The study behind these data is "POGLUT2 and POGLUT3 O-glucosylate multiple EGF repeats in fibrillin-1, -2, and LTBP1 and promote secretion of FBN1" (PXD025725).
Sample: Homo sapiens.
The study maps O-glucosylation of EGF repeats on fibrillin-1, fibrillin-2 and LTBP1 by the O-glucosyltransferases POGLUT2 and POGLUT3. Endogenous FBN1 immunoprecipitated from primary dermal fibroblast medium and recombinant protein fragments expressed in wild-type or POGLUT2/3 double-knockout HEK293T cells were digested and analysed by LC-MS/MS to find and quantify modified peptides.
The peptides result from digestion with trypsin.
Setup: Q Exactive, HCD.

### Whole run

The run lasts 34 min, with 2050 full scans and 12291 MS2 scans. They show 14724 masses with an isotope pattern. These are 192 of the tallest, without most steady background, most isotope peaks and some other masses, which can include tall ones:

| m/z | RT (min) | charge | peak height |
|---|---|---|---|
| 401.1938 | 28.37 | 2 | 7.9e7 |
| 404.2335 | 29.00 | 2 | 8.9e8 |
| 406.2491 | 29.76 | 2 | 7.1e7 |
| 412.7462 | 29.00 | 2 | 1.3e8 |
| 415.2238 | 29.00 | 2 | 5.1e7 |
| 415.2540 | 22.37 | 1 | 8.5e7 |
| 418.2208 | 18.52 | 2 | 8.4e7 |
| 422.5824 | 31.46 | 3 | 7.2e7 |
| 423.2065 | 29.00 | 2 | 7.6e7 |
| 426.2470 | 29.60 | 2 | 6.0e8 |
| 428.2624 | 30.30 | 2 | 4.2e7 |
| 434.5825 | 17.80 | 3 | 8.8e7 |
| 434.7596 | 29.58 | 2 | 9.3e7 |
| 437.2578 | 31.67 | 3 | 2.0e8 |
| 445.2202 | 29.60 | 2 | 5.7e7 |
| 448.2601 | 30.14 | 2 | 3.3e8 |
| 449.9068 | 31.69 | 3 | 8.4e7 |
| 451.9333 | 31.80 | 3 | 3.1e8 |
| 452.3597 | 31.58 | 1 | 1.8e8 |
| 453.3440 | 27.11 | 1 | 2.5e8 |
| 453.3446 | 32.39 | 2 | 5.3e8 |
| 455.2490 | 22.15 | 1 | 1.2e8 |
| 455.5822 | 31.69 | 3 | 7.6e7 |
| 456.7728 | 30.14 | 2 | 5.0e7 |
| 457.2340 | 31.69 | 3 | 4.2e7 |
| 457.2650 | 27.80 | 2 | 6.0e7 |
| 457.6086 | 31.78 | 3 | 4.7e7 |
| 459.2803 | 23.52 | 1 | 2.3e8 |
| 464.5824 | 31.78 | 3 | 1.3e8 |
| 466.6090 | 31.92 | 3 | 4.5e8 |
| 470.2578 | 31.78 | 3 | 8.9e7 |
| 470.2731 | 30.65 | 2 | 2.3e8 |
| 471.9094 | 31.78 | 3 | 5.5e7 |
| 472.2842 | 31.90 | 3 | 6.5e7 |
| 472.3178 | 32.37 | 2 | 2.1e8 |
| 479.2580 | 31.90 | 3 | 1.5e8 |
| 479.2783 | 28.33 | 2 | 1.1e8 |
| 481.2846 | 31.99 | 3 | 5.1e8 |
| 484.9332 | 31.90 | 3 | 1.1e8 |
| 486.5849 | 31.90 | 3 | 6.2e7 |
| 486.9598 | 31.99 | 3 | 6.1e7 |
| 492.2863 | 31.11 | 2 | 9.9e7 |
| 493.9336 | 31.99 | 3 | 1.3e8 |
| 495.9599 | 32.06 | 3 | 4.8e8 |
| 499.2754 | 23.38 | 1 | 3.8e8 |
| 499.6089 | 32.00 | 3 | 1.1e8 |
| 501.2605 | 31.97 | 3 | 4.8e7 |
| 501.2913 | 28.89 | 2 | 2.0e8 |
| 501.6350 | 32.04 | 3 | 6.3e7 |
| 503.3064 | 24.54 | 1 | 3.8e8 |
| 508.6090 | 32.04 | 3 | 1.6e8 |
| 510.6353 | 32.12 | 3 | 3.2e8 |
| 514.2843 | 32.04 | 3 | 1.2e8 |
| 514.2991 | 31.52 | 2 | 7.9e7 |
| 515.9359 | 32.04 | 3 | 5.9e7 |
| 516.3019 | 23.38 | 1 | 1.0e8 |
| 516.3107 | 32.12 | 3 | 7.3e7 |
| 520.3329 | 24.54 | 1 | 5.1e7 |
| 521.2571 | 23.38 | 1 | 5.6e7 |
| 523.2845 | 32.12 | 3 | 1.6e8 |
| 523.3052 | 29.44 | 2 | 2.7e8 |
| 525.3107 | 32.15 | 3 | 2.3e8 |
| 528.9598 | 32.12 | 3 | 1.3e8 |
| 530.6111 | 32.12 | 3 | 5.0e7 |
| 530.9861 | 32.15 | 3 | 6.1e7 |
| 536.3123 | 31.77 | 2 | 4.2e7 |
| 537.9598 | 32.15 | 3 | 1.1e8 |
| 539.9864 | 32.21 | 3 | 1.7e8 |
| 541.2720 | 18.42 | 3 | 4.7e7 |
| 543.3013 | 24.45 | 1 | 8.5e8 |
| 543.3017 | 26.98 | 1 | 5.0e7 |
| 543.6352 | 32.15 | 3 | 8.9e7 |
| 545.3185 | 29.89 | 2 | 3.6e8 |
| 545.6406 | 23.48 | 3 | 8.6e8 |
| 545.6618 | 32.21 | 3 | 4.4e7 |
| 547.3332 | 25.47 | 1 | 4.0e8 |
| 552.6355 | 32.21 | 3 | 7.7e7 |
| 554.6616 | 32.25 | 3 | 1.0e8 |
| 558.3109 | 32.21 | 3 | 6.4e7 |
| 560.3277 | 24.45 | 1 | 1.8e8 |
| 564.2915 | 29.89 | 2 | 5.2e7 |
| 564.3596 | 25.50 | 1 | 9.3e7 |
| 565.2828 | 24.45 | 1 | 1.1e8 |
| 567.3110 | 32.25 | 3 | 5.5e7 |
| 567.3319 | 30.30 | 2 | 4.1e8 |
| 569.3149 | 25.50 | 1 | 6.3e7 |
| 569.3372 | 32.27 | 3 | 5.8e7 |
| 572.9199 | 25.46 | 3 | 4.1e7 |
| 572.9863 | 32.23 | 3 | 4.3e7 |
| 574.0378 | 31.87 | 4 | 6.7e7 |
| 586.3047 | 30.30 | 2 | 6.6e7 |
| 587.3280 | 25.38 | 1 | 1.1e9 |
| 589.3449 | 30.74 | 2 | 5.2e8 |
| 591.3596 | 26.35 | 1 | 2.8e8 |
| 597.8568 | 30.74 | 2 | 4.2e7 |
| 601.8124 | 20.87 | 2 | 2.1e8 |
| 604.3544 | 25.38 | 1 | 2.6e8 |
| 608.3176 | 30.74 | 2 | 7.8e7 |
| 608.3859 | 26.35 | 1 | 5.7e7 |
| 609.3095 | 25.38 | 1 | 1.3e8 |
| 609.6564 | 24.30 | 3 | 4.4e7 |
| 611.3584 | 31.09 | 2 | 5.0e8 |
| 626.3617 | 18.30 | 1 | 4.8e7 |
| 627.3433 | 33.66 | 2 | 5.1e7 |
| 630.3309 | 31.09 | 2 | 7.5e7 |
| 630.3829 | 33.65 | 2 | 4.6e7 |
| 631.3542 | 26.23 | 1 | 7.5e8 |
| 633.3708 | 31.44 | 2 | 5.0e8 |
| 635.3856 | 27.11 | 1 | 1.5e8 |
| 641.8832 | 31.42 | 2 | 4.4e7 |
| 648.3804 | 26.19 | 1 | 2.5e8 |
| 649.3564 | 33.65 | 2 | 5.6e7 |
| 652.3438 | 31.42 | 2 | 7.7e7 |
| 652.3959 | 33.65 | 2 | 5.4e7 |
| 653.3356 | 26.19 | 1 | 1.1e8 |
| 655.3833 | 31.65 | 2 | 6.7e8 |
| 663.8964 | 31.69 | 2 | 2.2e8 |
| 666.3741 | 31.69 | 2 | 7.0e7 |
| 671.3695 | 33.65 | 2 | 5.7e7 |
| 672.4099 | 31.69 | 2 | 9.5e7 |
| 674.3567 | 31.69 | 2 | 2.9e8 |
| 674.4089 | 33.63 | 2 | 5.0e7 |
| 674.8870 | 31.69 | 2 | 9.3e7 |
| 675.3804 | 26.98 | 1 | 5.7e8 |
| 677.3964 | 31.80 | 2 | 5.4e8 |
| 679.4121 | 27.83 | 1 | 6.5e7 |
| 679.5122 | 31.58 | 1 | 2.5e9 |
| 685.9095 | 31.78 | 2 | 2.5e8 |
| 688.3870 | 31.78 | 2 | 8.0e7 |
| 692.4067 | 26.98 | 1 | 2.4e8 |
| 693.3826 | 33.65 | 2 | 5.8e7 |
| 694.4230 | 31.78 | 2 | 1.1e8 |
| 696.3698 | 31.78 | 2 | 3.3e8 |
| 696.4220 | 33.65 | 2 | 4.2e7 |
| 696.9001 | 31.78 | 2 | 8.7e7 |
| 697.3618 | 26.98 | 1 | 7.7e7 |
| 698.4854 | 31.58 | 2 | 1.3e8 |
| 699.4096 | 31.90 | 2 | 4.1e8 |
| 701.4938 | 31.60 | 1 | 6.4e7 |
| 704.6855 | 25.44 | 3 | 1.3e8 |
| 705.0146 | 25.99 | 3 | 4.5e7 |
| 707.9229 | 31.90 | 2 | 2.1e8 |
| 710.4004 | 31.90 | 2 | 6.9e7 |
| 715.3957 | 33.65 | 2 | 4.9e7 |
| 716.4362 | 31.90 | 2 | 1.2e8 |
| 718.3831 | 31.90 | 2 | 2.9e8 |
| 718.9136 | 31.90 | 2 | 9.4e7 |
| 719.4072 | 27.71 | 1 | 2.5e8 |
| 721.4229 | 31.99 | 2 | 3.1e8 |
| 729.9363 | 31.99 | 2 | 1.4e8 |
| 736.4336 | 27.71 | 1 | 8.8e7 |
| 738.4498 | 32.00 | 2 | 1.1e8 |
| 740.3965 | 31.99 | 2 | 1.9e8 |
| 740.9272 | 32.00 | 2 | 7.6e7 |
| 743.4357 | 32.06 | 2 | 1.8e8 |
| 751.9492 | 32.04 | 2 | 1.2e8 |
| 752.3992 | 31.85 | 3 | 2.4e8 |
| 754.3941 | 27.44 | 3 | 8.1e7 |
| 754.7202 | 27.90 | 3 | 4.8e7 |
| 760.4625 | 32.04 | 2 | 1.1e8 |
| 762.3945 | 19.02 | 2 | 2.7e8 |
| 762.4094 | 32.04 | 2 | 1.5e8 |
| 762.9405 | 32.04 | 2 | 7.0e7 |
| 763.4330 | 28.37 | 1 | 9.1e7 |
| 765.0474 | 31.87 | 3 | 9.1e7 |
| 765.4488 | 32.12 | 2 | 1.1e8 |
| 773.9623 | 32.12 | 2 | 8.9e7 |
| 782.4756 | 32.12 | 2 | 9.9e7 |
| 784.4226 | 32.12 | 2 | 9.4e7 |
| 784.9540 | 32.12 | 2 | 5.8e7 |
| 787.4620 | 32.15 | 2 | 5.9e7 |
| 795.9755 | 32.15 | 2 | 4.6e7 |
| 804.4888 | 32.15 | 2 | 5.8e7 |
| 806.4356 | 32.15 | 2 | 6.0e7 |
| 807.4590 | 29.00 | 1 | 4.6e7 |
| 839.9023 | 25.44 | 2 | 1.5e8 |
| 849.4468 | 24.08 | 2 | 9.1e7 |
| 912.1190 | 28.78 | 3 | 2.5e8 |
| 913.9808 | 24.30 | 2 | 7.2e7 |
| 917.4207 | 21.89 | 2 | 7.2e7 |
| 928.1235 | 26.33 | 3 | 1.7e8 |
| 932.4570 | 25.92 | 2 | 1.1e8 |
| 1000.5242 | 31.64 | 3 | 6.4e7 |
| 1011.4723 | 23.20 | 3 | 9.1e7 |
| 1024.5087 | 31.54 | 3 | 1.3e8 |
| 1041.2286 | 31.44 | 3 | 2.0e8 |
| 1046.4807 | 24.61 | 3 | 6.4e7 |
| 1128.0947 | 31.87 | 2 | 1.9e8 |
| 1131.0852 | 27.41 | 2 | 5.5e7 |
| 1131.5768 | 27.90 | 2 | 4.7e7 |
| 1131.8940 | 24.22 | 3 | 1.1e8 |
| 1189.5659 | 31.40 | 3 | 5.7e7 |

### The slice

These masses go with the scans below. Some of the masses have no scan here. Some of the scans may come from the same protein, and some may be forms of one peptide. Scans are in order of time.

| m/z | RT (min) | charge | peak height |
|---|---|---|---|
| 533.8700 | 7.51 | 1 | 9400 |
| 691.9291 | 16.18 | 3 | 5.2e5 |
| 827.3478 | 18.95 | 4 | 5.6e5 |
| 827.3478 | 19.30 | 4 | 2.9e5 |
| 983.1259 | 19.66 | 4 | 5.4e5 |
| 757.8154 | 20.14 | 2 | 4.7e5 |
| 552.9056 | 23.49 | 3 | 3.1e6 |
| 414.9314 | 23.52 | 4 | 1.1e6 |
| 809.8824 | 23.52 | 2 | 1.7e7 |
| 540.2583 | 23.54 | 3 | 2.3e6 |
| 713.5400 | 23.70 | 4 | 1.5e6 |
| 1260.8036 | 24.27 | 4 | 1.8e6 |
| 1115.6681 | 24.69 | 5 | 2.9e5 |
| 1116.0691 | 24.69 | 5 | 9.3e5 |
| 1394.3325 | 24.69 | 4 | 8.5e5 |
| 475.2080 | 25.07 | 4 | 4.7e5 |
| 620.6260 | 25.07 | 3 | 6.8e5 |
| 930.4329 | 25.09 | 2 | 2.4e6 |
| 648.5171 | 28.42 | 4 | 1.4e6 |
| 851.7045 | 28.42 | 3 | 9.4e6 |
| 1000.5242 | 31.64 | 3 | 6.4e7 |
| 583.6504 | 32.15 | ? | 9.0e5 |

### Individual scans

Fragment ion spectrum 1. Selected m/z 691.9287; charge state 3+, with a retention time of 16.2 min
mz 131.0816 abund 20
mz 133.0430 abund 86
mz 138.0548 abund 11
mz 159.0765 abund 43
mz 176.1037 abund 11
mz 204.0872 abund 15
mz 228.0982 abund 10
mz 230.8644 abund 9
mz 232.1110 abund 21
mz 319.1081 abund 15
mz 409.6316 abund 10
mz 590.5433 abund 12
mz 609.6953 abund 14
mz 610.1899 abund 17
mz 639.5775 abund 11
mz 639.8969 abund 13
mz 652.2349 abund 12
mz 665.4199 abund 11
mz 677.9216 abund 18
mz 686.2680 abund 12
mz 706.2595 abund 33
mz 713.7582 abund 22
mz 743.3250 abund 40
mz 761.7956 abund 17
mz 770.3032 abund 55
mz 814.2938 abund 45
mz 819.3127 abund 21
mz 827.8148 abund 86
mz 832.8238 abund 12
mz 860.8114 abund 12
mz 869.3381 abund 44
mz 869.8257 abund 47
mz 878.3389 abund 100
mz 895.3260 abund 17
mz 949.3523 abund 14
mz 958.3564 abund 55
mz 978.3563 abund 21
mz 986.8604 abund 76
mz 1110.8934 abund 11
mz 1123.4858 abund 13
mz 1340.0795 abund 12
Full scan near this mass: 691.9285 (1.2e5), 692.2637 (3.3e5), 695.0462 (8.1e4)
Call: TGC[+57.0215]TDINEC[+57.0215]EIGAHNC[+57.0215]GK and a calcium ion in place of two protons (+37.947 Da), position not fixed by the fragments, tentative, 40%
From: Fibrillin-1 (FBN1, P35555), if the peptide is right
What each peak is: 131.0816 [a2] | 133.0430 [imm(C(cam))] | 159.0765 [b2] | 319.1081 [b3] | 713.7582 [y12++] | 743.3250 [y7] | 761.7956 [y13-NH3++] | 770.3032 [y13++] | 827.8148 [y14++] | 869.3381 [y15-H2O++] | 869.8257 [y15-NH3++] | 878.3389 [y15++] | 949.3523 [y16-H2O++] | 958.3564 [y16++] | 978.3563 [y17-NH3++] | 986.8604 [y17++]

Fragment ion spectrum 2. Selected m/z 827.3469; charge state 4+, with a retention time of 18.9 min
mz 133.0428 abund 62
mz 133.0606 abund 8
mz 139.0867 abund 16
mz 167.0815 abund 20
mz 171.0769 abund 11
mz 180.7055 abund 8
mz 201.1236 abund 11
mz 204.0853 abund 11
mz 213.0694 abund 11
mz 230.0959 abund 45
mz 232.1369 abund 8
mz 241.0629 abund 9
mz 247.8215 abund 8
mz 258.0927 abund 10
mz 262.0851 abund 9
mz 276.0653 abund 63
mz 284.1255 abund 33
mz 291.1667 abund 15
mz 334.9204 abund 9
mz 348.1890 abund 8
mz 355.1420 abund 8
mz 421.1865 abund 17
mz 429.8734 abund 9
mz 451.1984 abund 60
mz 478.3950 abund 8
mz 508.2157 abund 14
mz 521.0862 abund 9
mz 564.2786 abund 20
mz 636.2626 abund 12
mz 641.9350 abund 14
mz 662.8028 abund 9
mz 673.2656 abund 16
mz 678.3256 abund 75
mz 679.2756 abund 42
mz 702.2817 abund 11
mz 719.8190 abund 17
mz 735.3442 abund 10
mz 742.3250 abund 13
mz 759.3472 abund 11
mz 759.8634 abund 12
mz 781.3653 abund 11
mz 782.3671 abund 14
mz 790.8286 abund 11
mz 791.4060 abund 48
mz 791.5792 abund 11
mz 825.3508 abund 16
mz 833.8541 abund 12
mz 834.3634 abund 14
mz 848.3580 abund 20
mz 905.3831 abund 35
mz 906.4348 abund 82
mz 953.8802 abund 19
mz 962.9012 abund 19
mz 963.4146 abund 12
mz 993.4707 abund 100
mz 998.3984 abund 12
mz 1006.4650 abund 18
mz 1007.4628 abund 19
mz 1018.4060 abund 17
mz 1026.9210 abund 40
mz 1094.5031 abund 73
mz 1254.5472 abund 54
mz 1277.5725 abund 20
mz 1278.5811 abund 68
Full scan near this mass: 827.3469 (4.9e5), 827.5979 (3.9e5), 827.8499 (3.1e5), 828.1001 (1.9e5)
Call: C[+57.0215]PPGFTQH[+57.0215]HTSC[+57.0215]IDNNEC[+57.0215]TSDINLC[+57.0215]GSK, doubtful, 30% / C[+57.0215]PPGFTQHH[+57.0215]TSC[+57.0215]IDNNEC[+57.0215]TSDINLC[+57.0215]GSK, doubtful, 30%
Same sequence; the site is what is uncertain.
From: Fibrillin-1 (FBN1, P35555), if the peptide is right
What each peak is (best match): 133.0428 [a1] | 230.0959 [a2] | 258.0927 [b2] | 262.0851 [int(C[+57.0215]T)] | 291.1667 [y3] | 355.1420 [b3] | 451.1984 [y4] | 564.2786 [y5] | 641.9350 [b16+++] | 678.3256 [y6] | 790.8286 [b13++] | 791.4060 [y7] | 848.3580 [b14++] | 905.3831 [b15++] | 906.4348 [y8] | 953.8802 [b16-NH3++] | 993.4707 [y9] | 1018.4060 [b17-NH3++] | 1026.9210 [b17++] | 1094.5031 [y10] | 1254.5472 [y11]

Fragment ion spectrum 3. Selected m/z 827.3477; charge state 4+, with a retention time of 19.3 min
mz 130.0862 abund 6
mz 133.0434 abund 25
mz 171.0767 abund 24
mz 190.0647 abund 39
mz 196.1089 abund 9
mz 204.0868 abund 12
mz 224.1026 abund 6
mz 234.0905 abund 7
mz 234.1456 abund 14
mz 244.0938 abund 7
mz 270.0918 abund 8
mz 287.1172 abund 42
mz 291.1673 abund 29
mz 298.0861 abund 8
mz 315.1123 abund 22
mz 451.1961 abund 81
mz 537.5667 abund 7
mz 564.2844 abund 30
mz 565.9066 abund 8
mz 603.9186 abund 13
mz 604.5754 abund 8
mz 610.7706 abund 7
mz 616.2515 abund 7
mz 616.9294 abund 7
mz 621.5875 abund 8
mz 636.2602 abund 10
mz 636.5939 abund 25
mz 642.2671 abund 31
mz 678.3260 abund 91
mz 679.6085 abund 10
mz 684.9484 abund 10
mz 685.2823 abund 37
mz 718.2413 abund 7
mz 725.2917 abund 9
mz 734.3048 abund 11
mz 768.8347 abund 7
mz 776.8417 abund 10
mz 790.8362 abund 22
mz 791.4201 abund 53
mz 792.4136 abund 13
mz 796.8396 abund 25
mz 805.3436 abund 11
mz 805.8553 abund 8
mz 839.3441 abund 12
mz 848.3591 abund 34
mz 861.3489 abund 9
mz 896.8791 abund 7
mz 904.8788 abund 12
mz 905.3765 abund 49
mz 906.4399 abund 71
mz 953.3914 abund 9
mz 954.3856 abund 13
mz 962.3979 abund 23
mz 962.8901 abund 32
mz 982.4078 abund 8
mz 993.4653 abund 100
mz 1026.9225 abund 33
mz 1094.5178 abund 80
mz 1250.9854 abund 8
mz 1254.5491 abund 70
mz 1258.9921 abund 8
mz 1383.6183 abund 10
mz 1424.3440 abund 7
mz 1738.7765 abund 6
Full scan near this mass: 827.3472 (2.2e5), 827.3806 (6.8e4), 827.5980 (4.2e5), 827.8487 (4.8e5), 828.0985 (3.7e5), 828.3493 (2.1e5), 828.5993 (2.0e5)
Call: [+57.0215]-C[+57.0215]PPGFTQHHTSC[+57.0215]IDNNEC[+57.0215]TSDINLC[+57.0215]GSK, tentative, 60%
From: Fibrillin-1 (FBN1, P35555), if the peptide is right
What each peak is: 130.0862 [y1-NH3] | 133.0434 [imm(C(cam))] | 190.0647 [a1] | 234.1456 [y2] | 244.0938 [int(NE)] | 287.1172 [a2] | 291.1673 [y3] | 315.1123 [b2] | 451.1961 [y4] | 564.2844 [y5] | 565.9066 [b14+++] | 603.9186 [b15+++] | 610.7706 [b10++] | 616.2515 [b5] | 678.3260 [y6] | 684.9484 [b17+++] | 725.2917 [b12-H2O++] | 734.3048 [b12++] | 790.8362 [b13++] | 791.4201 [y7] | 839.3441 [b14-H2O++] | 848.3591 [b14++] | 896.8791 [b15-NH3++] | 905.3765 [b15++] | 906.4399 [y8] | 953.3914 [b16-H2O++] | 962.3979 [b16++] | 982.4078 [b8] | 993.4653 [y9] | 1026.9225 [b17++] | 1094.5178 [y10] | 1254.5491 [y11]

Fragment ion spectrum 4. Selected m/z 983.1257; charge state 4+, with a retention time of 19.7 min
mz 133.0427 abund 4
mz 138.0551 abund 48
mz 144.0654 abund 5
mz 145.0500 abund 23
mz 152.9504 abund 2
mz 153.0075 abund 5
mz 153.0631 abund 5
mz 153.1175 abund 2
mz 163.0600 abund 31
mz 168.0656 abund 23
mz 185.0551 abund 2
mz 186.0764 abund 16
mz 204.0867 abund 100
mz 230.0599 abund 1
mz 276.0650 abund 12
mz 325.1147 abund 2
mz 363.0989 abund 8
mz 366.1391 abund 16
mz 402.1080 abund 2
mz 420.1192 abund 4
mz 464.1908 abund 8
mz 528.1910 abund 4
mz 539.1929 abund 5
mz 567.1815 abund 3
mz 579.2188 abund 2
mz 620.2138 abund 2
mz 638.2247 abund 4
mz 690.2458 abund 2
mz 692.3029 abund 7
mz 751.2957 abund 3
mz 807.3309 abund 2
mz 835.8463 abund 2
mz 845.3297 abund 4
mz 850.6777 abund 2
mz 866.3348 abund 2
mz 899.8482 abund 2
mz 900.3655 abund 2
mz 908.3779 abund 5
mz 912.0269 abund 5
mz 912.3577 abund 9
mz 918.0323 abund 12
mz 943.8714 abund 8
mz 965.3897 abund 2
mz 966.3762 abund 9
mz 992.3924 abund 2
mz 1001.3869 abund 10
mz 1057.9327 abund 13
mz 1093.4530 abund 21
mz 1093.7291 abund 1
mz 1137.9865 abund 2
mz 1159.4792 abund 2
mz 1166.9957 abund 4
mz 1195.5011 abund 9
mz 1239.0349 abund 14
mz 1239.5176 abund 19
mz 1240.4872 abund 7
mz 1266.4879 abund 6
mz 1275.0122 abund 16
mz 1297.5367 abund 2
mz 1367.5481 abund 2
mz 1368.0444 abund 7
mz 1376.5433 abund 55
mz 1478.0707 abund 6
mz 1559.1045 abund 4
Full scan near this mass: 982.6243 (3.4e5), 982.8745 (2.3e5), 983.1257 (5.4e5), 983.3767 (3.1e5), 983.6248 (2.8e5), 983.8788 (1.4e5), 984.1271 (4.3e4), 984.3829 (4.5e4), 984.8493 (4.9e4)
Call: C[+57.0215]DSGFALDSEERN[+1378.4757]C[+57.0215]TDIDEC[+57.0215]R with an M+2 precursor, fairly confident, 90%
From: Fibrillin-1 (FBN1, P35555)
What each peak is: 133.0427 [a1] | 138.0551 [ox HexNAc fragment] | 144.0654 [ox HexNAc fragment] | 168.0656 [ox HexNAc-2H2O] | 186.0764 [ox HexNAc-H2O] | 204.0867 [ox HexNAc] | 276.0650 [b2] | 363.0989 [b3] | 366.1391 [ox HexHexNAc] | 402.1080 [b4-H2O] | 420.1192 [b4] | 464.1908 [y3] | 528.1910 [ox Hex2HexNAc] | 539.1929 [a5] | 567.1815 [b5] | 579.2188 [y4] | 620.2138 [b6-H2O] | 638.2247 [b6] | 692.3029 [y5] | 807.3309 [y6] | 866.3348 [b8] | 899.8482 [y14++] | 908.3779 [y7] | 918.0323 [Y1+++] | 1275.0122 [Y0++] | 1367.5481 [b12] | 1376.5433 [Y1++] | 1478.0707 [Y2++] | 1559.1045 [Y3++]

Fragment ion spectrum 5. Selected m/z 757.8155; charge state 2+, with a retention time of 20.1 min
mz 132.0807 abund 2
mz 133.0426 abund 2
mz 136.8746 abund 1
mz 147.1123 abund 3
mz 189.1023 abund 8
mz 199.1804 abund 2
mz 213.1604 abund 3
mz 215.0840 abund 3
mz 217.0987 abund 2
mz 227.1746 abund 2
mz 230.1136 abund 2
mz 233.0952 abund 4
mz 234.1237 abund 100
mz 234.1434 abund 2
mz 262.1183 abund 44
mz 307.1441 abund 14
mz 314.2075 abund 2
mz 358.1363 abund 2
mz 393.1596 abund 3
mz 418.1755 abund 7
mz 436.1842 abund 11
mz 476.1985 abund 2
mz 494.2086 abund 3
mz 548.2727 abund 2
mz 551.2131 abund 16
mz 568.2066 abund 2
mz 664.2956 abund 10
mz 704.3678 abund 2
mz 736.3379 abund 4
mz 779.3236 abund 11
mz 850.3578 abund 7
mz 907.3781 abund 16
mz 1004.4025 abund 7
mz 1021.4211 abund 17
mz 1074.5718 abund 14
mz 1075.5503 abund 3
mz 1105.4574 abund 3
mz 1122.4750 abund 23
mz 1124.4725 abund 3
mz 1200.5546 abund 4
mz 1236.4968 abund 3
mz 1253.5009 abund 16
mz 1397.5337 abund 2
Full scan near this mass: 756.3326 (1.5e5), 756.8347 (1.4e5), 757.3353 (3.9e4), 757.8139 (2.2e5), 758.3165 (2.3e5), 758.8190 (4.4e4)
Call: [+57.0215]-GFMTNGADIDEC[+57.0215]K, leaning, 70%
From: Fibrillin-1 (FBN1, P35555), if the peptide is right
What each peak is: 133.0426 [imm(C(cam))] | 147.1123 [y1] | 215.0840 [int(MT-H2O)] | 233.0952 [int(MT)] | 234.1237 [a2] | 262.1183 [b2] | 307.1441 [y2] | 358.1363 [int(NGAD)] | 393.1596 [b3] | 418.1755 [y3-H2O] | 436.1842 [y3] | 476.1985 [b4-H2O] | 494.2086 [b4] | 551.2131 [y4] | 664.2956 [y5] | 779.3236 [y6] | 850.3578 [y7] | 907.3781 [y8] | 1004.4025 [y9-NH3] | 1021.4211 [y9] | 1105.4574 [y10-NH3] | 1122.4750 [y10] | 1236.4968 [y11-NH3] | 1253.5009 [y11]

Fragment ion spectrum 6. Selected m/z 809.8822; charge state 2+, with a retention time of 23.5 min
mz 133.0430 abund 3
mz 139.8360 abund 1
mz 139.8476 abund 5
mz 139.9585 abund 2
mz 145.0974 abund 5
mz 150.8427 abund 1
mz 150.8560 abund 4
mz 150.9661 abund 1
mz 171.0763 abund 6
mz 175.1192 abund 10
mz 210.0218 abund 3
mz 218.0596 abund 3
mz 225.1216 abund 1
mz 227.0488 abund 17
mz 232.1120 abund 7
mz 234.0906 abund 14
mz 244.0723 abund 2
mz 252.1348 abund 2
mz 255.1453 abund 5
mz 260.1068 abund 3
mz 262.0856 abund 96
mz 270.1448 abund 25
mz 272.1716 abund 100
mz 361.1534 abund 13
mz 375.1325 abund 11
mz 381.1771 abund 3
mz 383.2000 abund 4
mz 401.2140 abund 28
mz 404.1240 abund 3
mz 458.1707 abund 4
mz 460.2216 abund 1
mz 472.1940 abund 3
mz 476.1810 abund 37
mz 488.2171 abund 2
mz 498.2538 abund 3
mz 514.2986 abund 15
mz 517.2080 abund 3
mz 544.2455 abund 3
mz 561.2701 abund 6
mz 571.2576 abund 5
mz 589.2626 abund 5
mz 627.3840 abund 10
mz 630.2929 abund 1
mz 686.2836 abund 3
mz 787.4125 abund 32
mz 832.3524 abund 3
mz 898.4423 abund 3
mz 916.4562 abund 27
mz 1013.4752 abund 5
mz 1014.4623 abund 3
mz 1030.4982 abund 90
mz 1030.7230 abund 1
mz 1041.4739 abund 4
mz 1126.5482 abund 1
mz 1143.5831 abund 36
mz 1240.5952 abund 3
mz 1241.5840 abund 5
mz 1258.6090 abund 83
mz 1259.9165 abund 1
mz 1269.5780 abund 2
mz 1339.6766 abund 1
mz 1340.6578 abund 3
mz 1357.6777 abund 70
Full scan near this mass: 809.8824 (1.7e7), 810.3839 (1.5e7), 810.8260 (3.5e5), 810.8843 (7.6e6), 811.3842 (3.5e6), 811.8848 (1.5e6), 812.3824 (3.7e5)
Call: TC[+57.0215]VDINEC[+57.0215]LLEPR, confident, 99%
From: Fibrillin-1 (FBN1, P35555)
What each peak is: 133.0430 [imm(C(cam))] | 175.1192 [y1] | 232.1120 [int(C[+57.0215]V-CO)] | 234.0906 [a2] | 244.0723 [b2-H2O] | 255.1453 [y2-NH3] | 260.1068 [int(C[+57.0215]V)] | 262.0856 [b2] | 272.1716 [y2] | 361.1534 [b3] | 375.1325 [int(C[+57.0215]VD)] | 383.2000 [y3-H2O] | 401.2140 [y3] | 404.1240 [int(NEC[+57.0215])] | 458.1707 [b4-H2O] | 476.1810 [b4] | 488.2171 [int(C[+57.0215]VDI)] | 514.2986 [y4] | 517.2080 [int(INEC[+57.0215])] | 561.2701 [a5] | 571.2576 [b5-H2O] | 589.2626 [b5] | 627.3840 [y5] | 686.2836 [b6-NH3] | 787.4125 [y6] | 832.3524 [b7] | 898.4423 [y7-H2O] | 916.4562 [y7] | 1013.4752 [y8-NH3] | 1030.4982 [y8] | 1126.5482 [y9-NH3] | 1143.5831 [y9] | 1240.5952 [y10-H2O] | 1241.5840 [y10-NH3] | 1258.6090 [y10] | 1339.6766 [y11-H2O] | 1340.6578 [y11-NH3] | 1357.6777 [y11]

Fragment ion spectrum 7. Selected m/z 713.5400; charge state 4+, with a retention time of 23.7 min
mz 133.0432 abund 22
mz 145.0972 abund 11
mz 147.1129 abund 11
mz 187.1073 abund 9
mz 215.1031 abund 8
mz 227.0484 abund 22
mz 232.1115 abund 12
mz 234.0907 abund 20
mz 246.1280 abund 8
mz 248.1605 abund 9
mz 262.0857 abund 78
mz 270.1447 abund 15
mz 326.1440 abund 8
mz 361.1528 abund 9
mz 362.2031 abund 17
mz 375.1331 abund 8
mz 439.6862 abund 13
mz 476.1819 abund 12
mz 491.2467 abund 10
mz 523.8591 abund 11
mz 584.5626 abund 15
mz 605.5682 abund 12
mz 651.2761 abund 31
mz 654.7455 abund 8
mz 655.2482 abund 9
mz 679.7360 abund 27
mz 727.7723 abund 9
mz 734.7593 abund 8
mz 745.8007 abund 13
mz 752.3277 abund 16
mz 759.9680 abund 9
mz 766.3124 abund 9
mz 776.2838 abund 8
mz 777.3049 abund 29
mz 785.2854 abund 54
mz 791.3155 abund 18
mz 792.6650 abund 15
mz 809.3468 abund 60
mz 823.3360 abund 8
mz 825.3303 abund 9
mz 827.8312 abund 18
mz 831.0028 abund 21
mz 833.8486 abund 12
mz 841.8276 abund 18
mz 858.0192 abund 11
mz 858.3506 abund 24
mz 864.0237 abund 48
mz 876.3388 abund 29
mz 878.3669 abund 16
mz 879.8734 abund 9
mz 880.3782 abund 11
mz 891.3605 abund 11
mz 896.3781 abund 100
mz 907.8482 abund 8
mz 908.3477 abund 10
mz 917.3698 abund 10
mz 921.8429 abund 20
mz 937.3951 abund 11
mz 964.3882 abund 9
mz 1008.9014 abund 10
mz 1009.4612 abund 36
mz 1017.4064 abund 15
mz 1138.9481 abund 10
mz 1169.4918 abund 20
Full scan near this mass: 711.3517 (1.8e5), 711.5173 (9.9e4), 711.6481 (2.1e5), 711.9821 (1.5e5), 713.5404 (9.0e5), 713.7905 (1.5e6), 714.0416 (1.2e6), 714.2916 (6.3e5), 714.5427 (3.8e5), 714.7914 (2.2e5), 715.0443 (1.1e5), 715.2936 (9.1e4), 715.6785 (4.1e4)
Call: not identified

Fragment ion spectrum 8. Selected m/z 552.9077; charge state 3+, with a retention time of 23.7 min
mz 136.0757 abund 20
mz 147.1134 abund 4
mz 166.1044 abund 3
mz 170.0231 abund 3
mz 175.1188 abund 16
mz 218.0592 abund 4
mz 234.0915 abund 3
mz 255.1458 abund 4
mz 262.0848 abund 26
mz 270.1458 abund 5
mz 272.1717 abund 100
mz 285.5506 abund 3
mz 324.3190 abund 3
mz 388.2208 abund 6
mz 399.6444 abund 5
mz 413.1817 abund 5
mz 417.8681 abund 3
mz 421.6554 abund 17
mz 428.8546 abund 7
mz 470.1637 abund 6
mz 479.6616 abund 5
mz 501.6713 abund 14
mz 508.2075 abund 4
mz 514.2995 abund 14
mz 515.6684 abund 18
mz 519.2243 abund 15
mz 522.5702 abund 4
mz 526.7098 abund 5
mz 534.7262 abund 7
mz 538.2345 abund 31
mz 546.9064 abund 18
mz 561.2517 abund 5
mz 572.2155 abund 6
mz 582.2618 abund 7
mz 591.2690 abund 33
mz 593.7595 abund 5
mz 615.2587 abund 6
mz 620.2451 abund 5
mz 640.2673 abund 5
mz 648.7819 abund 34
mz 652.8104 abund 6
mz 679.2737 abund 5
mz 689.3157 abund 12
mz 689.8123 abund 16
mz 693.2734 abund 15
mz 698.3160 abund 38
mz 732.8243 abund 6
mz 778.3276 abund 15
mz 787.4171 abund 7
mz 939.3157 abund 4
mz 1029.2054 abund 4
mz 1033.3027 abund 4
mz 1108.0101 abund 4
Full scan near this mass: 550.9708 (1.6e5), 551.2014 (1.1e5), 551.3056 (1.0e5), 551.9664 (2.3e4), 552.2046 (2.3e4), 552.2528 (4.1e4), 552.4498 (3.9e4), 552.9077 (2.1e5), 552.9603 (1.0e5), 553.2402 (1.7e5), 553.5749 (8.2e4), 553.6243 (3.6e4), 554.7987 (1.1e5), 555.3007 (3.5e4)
Compared with scan 6, this peptide measures about 37.95 Da heavier. Recurring here: scan 6's b2, y1, y2, y4 and y6.
Call: TC[+57.0215]VDINEC[+57.0215]LLEPR, carrying a potassium ion in place of a proton (+37.956 Da) at an undetermined site, fairly confident, 90%
From: Fibrillin-1 (FBN1, P35555)
What each peak is: 175.1188 [y1] | 234.0915 [a2] | 255.1458 [y2-NH3] | 262.0848 [b2] | 272.1717 [y2] | 514.2995 [y4] | 519.2243 [y12+++] | 534.7262 [y8++] | 546.9064 [precursor-H2O+++] | 582.2618 [y9-H2O++] | 591.2690 [y9++] | 640.2673 [y10-NH3++] | 648.7819 [y10++] | 689.3157 [y11-H2O++] | 689.8123 [y11-NH3++] | 698.3160 [y11++] | 778.3276 [y12++] | 787.4171 [y6]

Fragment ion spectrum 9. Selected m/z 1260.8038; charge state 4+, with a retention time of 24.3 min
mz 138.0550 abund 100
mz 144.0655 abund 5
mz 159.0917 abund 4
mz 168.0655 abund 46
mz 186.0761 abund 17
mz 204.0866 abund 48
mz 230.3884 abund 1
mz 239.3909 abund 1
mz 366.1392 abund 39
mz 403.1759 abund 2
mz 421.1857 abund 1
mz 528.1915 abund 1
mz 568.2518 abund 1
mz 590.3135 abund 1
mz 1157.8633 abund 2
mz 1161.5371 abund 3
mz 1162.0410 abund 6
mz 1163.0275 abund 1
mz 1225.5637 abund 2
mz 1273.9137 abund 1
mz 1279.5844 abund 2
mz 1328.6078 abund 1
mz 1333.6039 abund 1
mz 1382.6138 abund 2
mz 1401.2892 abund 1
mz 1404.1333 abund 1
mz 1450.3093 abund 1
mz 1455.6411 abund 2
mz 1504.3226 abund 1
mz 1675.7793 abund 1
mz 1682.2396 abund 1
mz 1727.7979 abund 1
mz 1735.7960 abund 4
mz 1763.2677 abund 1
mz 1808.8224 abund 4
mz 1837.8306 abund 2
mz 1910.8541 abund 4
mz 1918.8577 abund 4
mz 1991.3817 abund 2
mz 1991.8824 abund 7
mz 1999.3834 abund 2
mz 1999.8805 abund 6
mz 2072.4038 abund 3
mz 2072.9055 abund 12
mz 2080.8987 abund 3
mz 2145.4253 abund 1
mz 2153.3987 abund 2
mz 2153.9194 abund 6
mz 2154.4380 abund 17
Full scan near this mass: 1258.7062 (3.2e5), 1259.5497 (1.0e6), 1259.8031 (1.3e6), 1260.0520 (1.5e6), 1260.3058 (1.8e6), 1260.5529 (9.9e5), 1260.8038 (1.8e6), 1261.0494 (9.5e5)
Call: no peptide assigned

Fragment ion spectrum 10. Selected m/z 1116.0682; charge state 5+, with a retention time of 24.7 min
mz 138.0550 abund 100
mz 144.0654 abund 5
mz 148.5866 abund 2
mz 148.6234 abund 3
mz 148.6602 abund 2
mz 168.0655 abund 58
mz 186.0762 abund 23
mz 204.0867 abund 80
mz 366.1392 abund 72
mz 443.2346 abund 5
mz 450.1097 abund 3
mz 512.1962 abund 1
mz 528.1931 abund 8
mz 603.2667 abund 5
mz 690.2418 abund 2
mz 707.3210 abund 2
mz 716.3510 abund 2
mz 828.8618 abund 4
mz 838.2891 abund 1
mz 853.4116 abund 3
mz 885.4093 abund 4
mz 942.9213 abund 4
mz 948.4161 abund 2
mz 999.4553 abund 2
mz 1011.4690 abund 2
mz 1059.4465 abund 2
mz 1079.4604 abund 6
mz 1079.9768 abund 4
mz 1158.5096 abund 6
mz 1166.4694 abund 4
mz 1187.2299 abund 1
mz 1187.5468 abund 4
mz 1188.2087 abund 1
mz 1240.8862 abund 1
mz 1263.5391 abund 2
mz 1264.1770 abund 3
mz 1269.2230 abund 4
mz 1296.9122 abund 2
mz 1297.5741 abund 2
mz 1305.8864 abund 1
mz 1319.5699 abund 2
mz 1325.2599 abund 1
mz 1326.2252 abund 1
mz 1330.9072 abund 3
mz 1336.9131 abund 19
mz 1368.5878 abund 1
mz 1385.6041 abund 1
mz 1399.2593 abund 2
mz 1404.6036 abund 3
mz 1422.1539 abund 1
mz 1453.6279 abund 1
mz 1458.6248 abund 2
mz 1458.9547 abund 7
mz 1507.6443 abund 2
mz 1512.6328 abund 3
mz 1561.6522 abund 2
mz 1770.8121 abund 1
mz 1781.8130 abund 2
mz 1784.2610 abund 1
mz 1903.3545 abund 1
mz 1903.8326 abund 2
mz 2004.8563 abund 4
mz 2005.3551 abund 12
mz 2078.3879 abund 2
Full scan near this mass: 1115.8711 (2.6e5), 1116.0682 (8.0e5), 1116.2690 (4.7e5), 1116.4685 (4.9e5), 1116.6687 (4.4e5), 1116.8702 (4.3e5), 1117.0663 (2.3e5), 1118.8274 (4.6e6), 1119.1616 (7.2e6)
Call: unassigned

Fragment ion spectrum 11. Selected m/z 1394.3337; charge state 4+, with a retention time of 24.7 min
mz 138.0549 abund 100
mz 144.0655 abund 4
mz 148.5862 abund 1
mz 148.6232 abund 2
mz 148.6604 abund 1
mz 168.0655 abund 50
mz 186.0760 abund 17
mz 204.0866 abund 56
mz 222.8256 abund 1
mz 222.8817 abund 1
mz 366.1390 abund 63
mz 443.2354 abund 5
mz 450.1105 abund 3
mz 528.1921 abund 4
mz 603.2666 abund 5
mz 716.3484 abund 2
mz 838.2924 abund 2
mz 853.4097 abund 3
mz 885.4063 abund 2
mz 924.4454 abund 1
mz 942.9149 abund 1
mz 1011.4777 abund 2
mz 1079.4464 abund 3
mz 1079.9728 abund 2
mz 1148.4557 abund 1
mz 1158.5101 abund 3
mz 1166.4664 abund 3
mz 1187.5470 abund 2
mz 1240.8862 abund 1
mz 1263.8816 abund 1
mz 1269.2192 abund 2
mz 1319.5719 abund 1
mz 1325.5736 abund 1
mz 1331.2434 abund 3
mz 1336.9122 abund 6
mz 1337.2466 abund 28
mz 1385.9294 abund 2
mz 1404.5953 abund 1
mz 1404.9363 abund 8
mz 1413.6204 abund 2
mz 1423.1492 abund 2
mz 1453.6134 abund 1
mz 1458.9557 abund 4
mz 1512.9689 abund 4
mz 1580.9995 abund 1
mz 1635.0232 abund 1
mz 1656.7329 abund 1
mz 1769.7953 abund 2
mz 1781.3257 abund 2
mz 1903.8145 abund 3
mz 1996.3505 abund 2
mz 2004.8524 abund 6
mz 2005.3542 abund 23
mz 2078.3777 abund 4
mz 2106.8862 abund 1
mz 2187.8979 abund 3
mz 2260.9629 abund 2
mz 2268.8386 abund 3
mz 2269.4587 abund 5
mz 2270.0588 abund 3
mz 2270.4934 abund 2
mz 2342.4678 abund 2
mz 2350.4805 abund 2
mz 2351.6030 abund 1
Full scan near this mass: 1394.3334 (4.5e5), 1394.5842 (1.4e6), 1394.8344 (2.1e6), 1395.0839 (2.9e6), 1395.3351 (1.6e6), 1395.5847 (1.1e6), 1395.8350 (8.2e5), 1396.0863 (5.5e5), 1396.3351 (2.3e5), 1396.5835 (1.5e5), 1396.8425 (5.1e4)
Call: C[+57.0215]EC[+57.0215]PPGHQLSPNISAC[+57.0215]IDINEC[+57.0215]ELSAHLC[+57.0215]PNGR with an N-glycan of about 1769 Da, composition not settled, fairly confident, 90%
From: Fibrillin-1 (FBN1, P35555)
What each peak is: 138.0549 [ox HexNAc fragment] | 144.0655 [ox HexNAc fragment] | 168.0655 [ox HexNAc-2H2O] | 186.0760 [ox HexNAc-H2O] | 204.0866 [ox HexNAc] | 366.1390 [ox HexHexNAc] | 443.2354 [y4] | 450.1105 [b3] | 528.1921 [ox Hex2HexNAc] | 603.2666 [y5] | 716.3484 [y6] | 838.2924 [b7] | 853.4097 [y7] | 885.4063 [y15++] | 924.4454 [y8] | 942.9149 [y16++] | 1011.4777 [y9] | 1079.4464 [b9] | 1148.4557 [b10-H2O] | 1158.5101 [y20++] | 1166.4664 [b10] | 1269.2192 [Y0+++] | 1336.9122 [Y1+++] | 1337.2466 [Y1+++ M+1] | 1404.5953 [Y2+++] | 1413.6204 [y12] | 1656.7329 [y14] | 1769.7953 [y15] | 1903.8145 [b17-H2O] | 2004.8524 [Y1++] | 2005.3542 [Y1++ M+1]

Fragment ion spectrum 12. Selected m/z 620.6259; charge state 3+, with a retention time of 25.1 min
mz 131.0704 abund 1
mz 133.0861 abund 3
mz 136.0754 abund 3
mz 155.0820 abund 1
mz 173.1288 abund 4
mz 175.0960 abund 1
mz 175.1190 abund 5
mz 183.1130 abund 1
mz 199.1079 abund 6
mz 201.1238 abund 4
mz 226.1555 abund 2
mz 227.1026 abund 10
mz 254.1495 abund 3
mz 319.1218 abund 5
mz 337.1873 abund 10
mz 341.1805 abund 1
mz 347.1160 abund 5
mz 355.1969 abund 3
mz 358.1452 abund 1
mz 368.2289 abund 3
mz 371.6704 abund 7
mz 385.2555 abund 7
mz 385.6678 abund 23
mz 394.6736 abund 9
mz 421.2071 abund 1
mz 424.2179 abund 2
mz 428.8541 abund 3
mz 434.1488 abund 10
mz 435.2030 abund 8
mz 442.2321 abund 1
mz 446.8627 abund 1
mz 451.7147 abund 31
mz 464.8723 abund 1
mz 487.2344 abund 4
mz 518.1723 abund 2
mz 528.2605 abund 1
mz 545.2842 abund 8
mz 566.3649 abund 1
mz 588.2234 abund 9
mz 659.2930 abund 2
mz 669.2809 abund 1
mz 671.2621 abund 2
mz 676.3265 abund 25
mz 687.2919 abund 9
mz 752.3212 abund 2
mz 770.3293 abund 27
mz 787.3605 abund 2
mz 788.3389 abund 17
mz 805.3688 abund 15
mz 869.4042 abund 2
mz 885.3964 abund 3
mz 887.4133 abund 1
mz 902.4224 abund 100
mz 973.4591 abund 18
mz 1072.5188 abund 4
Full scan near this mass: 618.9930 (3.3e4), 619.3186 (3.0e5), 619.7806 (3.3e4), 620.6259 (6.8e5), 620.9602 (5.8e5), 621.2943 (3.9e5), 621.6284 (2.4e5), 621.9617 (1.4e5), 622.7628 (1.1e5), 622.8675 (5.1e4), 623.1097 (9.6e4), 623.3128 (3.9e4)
Call: C[+57.0215]WSPGVTVAPEMC[+57.0215]PIR, confident, 99%
From: Fibrillin-1 (FBN1, P35555)
What each peak is: 155.0820 [int(PG)] | 173.1288 [int(VT-CO)] | 175.1190 [y1] | 183.1130 [int(VT-H2O)] | 199.1079 [int(PE-CO)] | 201.1238 [int(VT)] | 227.1026 [int(PE)] | 254.1495 [int(PGV)] | 319.1218 [a2] | 341.1805 [int(SPGV)] | 347.1160 [b2] | 355.1969 [int(PGVT)] | 358.1452 [int(PEM)] | 368.2289 [y3-NH3] | 385.2555 [y3] | 394.6736 [y6-NH3++] | 434.1488 [b3] | 451.7147 [y7++] | 487.2344 [y8++] | 518.1723 [int(PEMC[+57.0215])] | 528.2605 [y4-NH3] | 545.2842 [y4] | 588.2234 [b5] | 659.2930 [a6] | 669.2809 [b6-H2O] | 676.3265 [y5] | 687.2919 [b6] | 770.3293 [b7-H2O] | 787.3605 [y6-H2O] | 788.3389 [b7] | 805.3688 [y6] | 869.4042 [b8-H2O] | 885.3964 [y7-NH3] | 887.4133 [b8] | 902.4224 [y7] | 973.4591 [y8] | 1072.5188 [y9]

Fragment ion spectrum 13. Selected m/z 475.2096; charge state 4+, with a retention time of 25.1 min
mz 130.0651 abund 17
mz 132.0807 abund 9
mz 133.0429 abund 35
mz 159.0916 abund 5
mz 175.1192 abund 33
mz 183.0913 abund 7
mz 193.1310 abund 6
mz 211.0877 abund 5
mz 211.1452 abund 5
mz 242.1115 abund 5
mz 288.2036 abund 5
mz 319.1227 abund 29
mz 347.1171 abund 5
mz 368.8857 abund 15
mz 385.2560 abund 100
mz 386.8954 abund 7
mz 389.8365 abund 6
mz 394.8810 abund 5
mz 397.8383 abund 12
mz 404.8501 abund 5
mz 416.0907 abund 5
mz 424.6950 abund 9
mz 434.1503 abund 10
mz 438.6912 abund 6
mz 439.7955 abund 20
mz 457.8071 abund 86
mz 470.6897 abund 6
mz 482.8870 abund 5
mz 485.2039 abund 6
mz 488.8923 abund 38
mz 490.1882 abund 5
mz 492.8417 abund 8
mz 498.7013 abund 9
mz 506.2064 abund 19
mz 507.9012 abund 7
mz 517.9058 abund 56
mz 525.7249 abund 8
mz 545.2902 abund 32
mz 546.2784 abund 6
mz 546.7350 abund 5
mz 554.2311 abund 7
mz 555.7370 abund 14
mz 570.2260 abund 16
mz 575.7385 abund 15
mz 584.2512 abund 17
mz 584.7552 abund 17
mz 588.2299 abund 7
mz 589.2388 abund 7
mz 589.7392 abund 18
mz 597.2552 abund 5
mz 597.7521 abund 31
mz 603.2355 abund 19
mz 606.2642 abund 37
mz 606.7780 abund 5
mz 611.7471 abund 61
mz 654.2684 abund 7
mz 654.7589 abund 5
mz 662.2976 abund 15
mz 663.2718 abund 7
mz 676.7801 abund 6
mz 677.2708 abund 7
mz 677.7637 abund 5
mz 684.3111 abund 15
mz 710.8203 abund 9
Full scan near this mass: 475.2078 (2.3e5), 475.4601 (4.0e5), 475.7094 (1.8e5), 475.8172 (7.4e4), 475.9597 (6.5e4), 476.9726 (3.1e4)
Compared with scan 12, this peptide measures about 37.95 Da heavier. Recurring here: scan 12's b2, b3, b5, y1, y3 and y4. Shifted by that mass, divided by the ion's charge: that scan's y7++ to 470.6897, y8++ to 506.2064.
Call: C[+57.0215]WSPGVTVAPEMC[+57.0215]PIR with a potassium ion in place of a proton (+37.956 Da) (unlocalised), fairly confident, 90%
From: Fibrillin-1 (FBN1, P35555)
What each peak is: 133.0429 [a1] | 159.0916 [imm(W)] | 175.1192 [y1] | 193.1310 [y3++] | 242.1115 [int(SPG)] | 288.2036 [y2] | 319.1227 [a2] | 347.1171 [b2] | 385.2560 [y3] | 434.1503 [b3] | 470.6897 [y7++] | 506.2064 [y8++] | 545.2902 [y4] | 546.7350 [y9-H2O++] | 555.7370 [y9++] | 588.2299 [b5] | 597.2552 [y10-H2O++] | 597.7521 [y10-NH3++] | 606.2642 [y10++] | 684.3111 [y12++]

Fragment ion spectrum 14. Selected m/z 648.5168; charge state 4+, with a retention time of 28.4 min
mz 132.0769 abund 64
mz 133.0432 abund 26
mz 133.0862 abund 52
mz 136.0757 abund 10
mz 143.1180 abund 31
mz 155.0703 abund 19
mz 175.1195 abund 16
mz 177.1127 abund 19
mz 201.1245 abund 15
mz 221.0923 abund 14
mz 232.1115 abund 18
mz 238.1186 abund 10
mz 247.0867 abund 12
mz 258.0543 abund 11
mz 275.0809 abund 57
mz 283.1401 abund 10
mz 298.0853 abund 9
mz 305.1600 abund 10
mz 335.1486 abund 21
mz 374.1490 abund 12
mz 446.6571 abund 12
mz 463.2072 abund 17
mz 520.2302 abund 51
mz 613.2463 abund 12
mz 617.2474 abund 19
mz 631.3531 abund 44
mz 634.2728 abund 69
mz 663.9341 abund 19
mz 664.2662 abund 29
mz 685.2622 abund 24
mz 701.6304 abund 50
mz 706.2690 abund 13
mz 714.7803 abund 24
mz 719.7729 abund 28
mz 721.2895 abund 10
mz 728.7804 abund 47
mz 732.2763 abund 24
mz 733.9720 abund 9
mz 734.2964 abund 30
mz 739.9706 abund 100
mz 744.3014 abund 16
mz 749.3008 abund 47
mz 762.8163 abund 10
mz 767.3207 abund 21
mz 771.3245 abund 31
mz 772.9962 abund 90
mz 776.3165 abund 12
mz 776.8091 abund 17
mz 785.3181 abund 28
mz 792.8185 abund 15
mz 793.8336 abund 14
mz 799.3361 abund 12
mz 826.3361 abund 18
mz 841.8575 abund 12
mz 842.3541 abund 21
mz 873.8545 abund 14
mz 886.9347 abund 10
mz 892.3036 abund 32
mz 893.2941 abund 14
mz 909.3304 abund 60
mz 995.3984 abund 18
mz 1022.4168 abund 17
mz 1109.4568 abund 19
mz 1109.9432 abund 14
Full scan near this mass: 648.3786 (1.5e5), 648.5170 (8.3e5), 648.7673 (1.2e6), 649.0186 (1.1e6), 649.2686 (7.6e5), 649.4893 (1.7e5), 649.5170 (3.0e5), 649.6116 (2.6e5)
Call: no reliable match

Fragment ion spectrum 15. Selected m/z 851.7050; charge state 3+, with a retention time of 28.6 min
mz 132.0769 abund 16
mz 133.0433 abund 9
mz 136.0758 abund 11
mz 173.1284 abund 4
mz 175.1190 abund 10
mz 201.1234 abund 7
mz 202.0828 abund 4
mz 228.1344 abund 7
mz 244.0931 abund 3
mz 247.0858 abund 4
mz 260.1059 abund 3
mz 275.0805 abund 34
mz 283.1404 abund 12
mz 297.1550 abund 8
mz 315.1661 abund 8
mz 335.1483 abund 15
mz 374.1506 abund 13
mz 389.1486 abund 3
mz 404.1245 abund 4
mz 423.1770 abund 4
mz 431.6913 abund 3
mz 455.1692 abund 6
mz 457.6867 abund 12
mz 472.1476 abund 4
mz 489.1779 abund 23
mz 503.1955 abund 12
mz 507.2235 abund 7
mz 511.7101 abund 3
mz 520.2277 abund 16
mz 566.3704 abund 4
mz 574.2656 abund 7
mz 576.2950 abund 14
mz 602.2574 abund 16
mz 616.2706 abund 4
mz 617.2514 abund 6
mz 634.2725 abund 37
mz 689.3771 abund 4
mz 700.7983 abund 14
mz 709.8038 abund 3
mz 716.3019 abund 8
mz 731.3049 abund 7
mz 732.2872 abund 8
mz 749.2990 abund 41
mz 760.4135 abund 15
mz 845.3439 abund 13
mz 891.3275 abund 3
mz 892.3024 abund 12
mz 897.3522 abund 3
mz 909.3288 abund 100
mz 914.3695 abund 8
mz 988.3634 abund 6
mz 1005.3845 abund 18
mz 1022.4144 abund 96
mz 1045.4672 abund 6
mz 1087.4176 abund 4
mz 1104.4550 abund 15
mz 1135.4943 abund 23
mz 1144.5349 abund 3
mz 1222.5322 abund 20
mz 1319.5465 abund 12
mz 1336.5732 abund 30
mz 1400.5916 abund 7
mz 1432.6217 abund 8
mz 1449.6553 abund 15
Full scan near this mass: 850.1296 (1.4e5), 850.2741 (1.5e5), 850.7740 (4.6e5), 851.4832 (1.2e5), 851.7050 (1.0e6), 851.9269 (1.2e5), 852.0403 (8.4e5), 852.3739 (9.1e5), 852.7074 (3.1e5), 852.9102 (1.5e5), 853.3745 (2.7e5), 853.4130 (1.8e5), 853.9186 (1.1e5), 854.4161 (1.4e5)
Call: NC[+57.0215]VDINEC[+57.0215]VLNSLLC[+57.0215]DNGQC[+57.0215]R, confident, 99%
From: Fibrillin-1 (FBN1, P35555)
What each peak is: 133.0433 [imm(C(cam))] | 173.1284 [int(SL-CO)] | 175.1190 [y1] | 201.1234 [int(SL)] | 202.0828 [int(NS)] | 228.1344 [int(IN)] | 244.0931 [int(NE)] | 247.0858 [a2] | 260.1059 [int(C[+57.0215]V)] | 275.0805 [b2] | 297.1550 [int(LNS-H2O)] | 315.1661 [int(LNS)] | 335.1483 [y2] | 374.1506 [b3] | 389.1486 [int(EC[+57.0215]V)] | 404.1245 [int(NEC[+57.0215])] | 455.1692 [y7++] | 472.1476 [b4-NH3] | 489.1779 [b4] | 511.7101 [y8++] | 520.2277 [y4] | 574.2656 [a5] | 602.2574 [b5] | 617.2514 [y5-NH3] | 634.2725 [y5] | 716.3019 [b6] | 749.2990 [y6] | 845.3439 [b7] | 891.3275 [y7-H2O] | 892.3024 [y7-NH3] | 909.3288 [y7] | 1005.3845 [b8] | 1022.4144 [y8] | 1087.4176 [b9-NH3] | 1104.4550 [b9] | 1135.4943 [y9] | 1222.5322 [y10] | 1319.5465 [y11-NH3] | 1336.5732 [y11] | 1400.5916 [b12-H2O] | 1432.6217 [y12-NH3] | 1449.6553 [y12]

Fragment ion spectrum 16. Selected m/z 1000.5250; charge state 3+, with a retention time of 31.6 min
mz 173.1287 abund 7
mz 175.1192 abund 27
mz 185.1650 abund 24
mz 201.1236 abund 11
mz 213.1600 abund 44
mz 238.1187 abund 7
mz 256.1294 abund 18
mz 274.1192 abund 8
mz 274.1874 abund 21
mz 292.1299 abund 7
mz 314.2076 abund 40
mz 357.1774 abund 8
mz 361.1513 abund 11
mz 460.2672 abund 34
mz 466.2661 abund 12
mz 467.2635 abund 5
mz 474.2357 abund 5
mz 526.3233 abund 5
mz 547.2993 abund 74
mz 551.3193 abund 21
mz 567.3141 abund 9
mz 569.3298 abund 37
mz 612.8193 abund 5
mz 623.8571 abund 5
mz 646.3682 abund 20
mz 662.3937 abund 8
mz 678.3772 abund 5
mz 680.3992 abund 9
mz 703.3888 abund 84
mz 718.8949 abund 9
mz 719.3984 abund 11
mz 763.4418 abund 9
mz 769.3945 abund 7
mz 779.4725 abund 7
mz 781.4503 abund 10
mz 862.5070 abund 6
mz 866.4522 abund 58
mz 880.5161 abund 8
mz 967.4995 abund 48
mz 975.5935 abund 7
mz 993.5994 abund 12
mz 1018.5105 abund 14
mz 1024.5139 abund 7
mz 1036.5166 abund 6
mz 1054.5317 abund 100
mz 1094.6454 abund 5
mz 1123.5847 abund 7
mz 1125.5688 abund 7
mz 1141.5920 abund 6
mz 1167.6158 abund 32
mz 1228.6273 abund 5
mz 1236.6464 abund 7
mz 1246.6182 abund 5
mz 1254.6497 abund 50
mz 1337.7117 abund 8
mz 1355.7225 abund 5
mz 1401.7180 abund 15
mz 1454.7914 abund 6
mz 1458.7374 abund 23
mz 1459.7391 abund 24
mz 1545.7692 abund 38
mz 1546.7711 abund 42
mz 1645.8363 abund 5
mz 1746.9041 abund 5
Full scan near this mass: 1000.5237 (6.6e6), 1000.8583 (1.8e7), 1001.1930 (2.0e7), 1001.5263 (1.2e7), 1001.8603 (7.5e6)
Call: HGDRC[+57.0215]SRLHNKPTFSQTIALLNIYR with an M+2 precursor, tentative, 50% / AQPPRLSRSGASSLWDPASPAPTSGPRPR, doubtful, 10% / HGDRC[+57.0215]SRLHN[+0.9840]KPTFSQTIALLNIYR with an M+1 precursor, doubtful, 5%
From: Splicing factor U2AF 35 kDa subunit (U2AF1, Q01081), if the peptide is right
What each peak is (best match): 175.1192 [y1] | 547.2993 [y4-H2O] | 646.3682 [y11++] | 678.3772 [y5] | 862.5070 [y7] | 975.5935 [y8] | 1458.7374 [b12] | 1459.7391 [b12 M+1]

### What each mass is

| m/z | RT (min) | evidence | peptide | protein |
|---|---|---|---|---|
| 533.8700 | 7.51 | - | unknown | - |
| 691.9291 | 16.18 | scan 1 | TGC[+57.0215]TDINEC[+57.0215]EIGAHNC[+57.0215]GK and a calcium ion in place of two protons (+37.947 Da), position not fixed by the fragments (only a guess) | FBN1, if the peptide is right |
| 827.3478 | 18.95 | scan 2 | C[+57.0215]PPGFTQH[+57.0215]HTSC[+57.0215]IDNNEC[+57.0215]TSDINLC[+57.0215]GSK (only a guess) | FBN1, if the peptide is right |
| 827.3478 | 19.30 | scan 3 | [+57.0215]-C[+57.0215]PPGFTQHHTSC[+57.0215]IDNNEC[+57.0215]TSDINLC[+57.0215]GSK (uncertain) | FBN1, if the peptide is right |
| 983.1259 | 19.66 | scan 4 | C[+57.0215]DSGFALDSEERN[+1378.4757]C[+57.0215]TDIDEC[+57.0215]R with an M+2 precursor | FBN1 |
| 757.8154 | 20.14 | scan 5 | [+57.0215]-GFMTNGADIDEC[+57.0215]K (uncertain) | FBN1, if the peptide is right |
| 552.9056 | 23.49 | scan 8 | TC[+57.0215]VDINEC[+57.0215]LLEPR + a potassium ion in place of a proton (+37.956 Da) (site open) | FBN1 |
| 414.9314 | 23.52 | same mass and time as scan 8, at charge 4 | TC[+57.0215]VDINEC[+57.0215]LLEPR plus a potassium ion in place of a proton (+37.956 Da), site not determined | FBN1 |
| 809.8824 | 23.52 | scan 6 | TC[+57.0215]VDINEC[+57.0215]LLEPR | FBN1 |
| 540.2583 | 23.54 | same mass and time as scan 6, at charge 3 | TC[+57.0215]VDINEC[+57.0215]LLEPR | FBN1 |
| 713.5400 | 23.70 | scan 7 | unknown | - |
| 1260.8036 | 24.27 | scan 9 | unknown | - |
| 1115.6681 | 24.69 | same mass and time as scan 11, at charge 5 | C[+57.0215]EC[+57.0215]PPGHQLSPNISAC[+57.0215]IDINEC[+57.0215]ELSAHLC[+57.0215]PNGR, glycosylated (about 1769 Da of glycan, composition uncertain) | FBN1 |
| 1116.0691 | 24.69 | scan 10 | unknown | - |
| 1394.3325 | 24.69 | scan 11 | C[+57.0215]EC[+57.0215]PPGHQLSPNISAC[+57.0215]IDINEC[+57.0215]ELSAHLC[+57.0215]PNGR plus an N-glycan near 1769 Da; its composition is open | FBN1 |
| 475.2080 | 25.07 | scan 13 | C[+57.0215]WSPGVTVAPEMC[+57.0215]PIR with a potassium ion in place of a proton (+37.956 Da) (unlocalised) | FBN1 |
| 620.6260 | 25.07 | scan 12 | C[+57.0215]WSPGVTVAPEMC[+57.0215]PIR | FBN1 |
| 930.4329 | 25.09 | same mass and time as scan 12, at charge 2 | C[+57.0215]WSPGVTVAPEMC[+57.0215]PIR | FBN1 |
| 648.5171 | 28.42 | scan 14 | unknown | - |
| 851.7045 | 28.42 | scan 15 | NC[+57.0215]VDINEC[+57.0215]VLNSLLC[+57.0215]DNGQC[+57.0215]R | FBN1 |
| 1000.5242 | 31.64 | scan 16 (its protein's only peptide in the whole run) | HGDRC[+57.0215]SRLHNKPTFSQTIALLNIYR with an M+2 precursor (uncertain) | U2AF1, if the peptide is right (rests on one peptide) |
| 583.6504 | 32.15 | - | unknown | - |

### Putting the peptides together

- Scans 4, 6, 8, 11, 12, 13 and 15: 5 peptides of Fibrillin-1 (FBN1, P35555). These scans cover residues 365-380, 762-782, 1055-1075, 1138-1170 and 1970-1982 of its 2871 residues. Scans 1, 2, 3 and 5 may belong here too.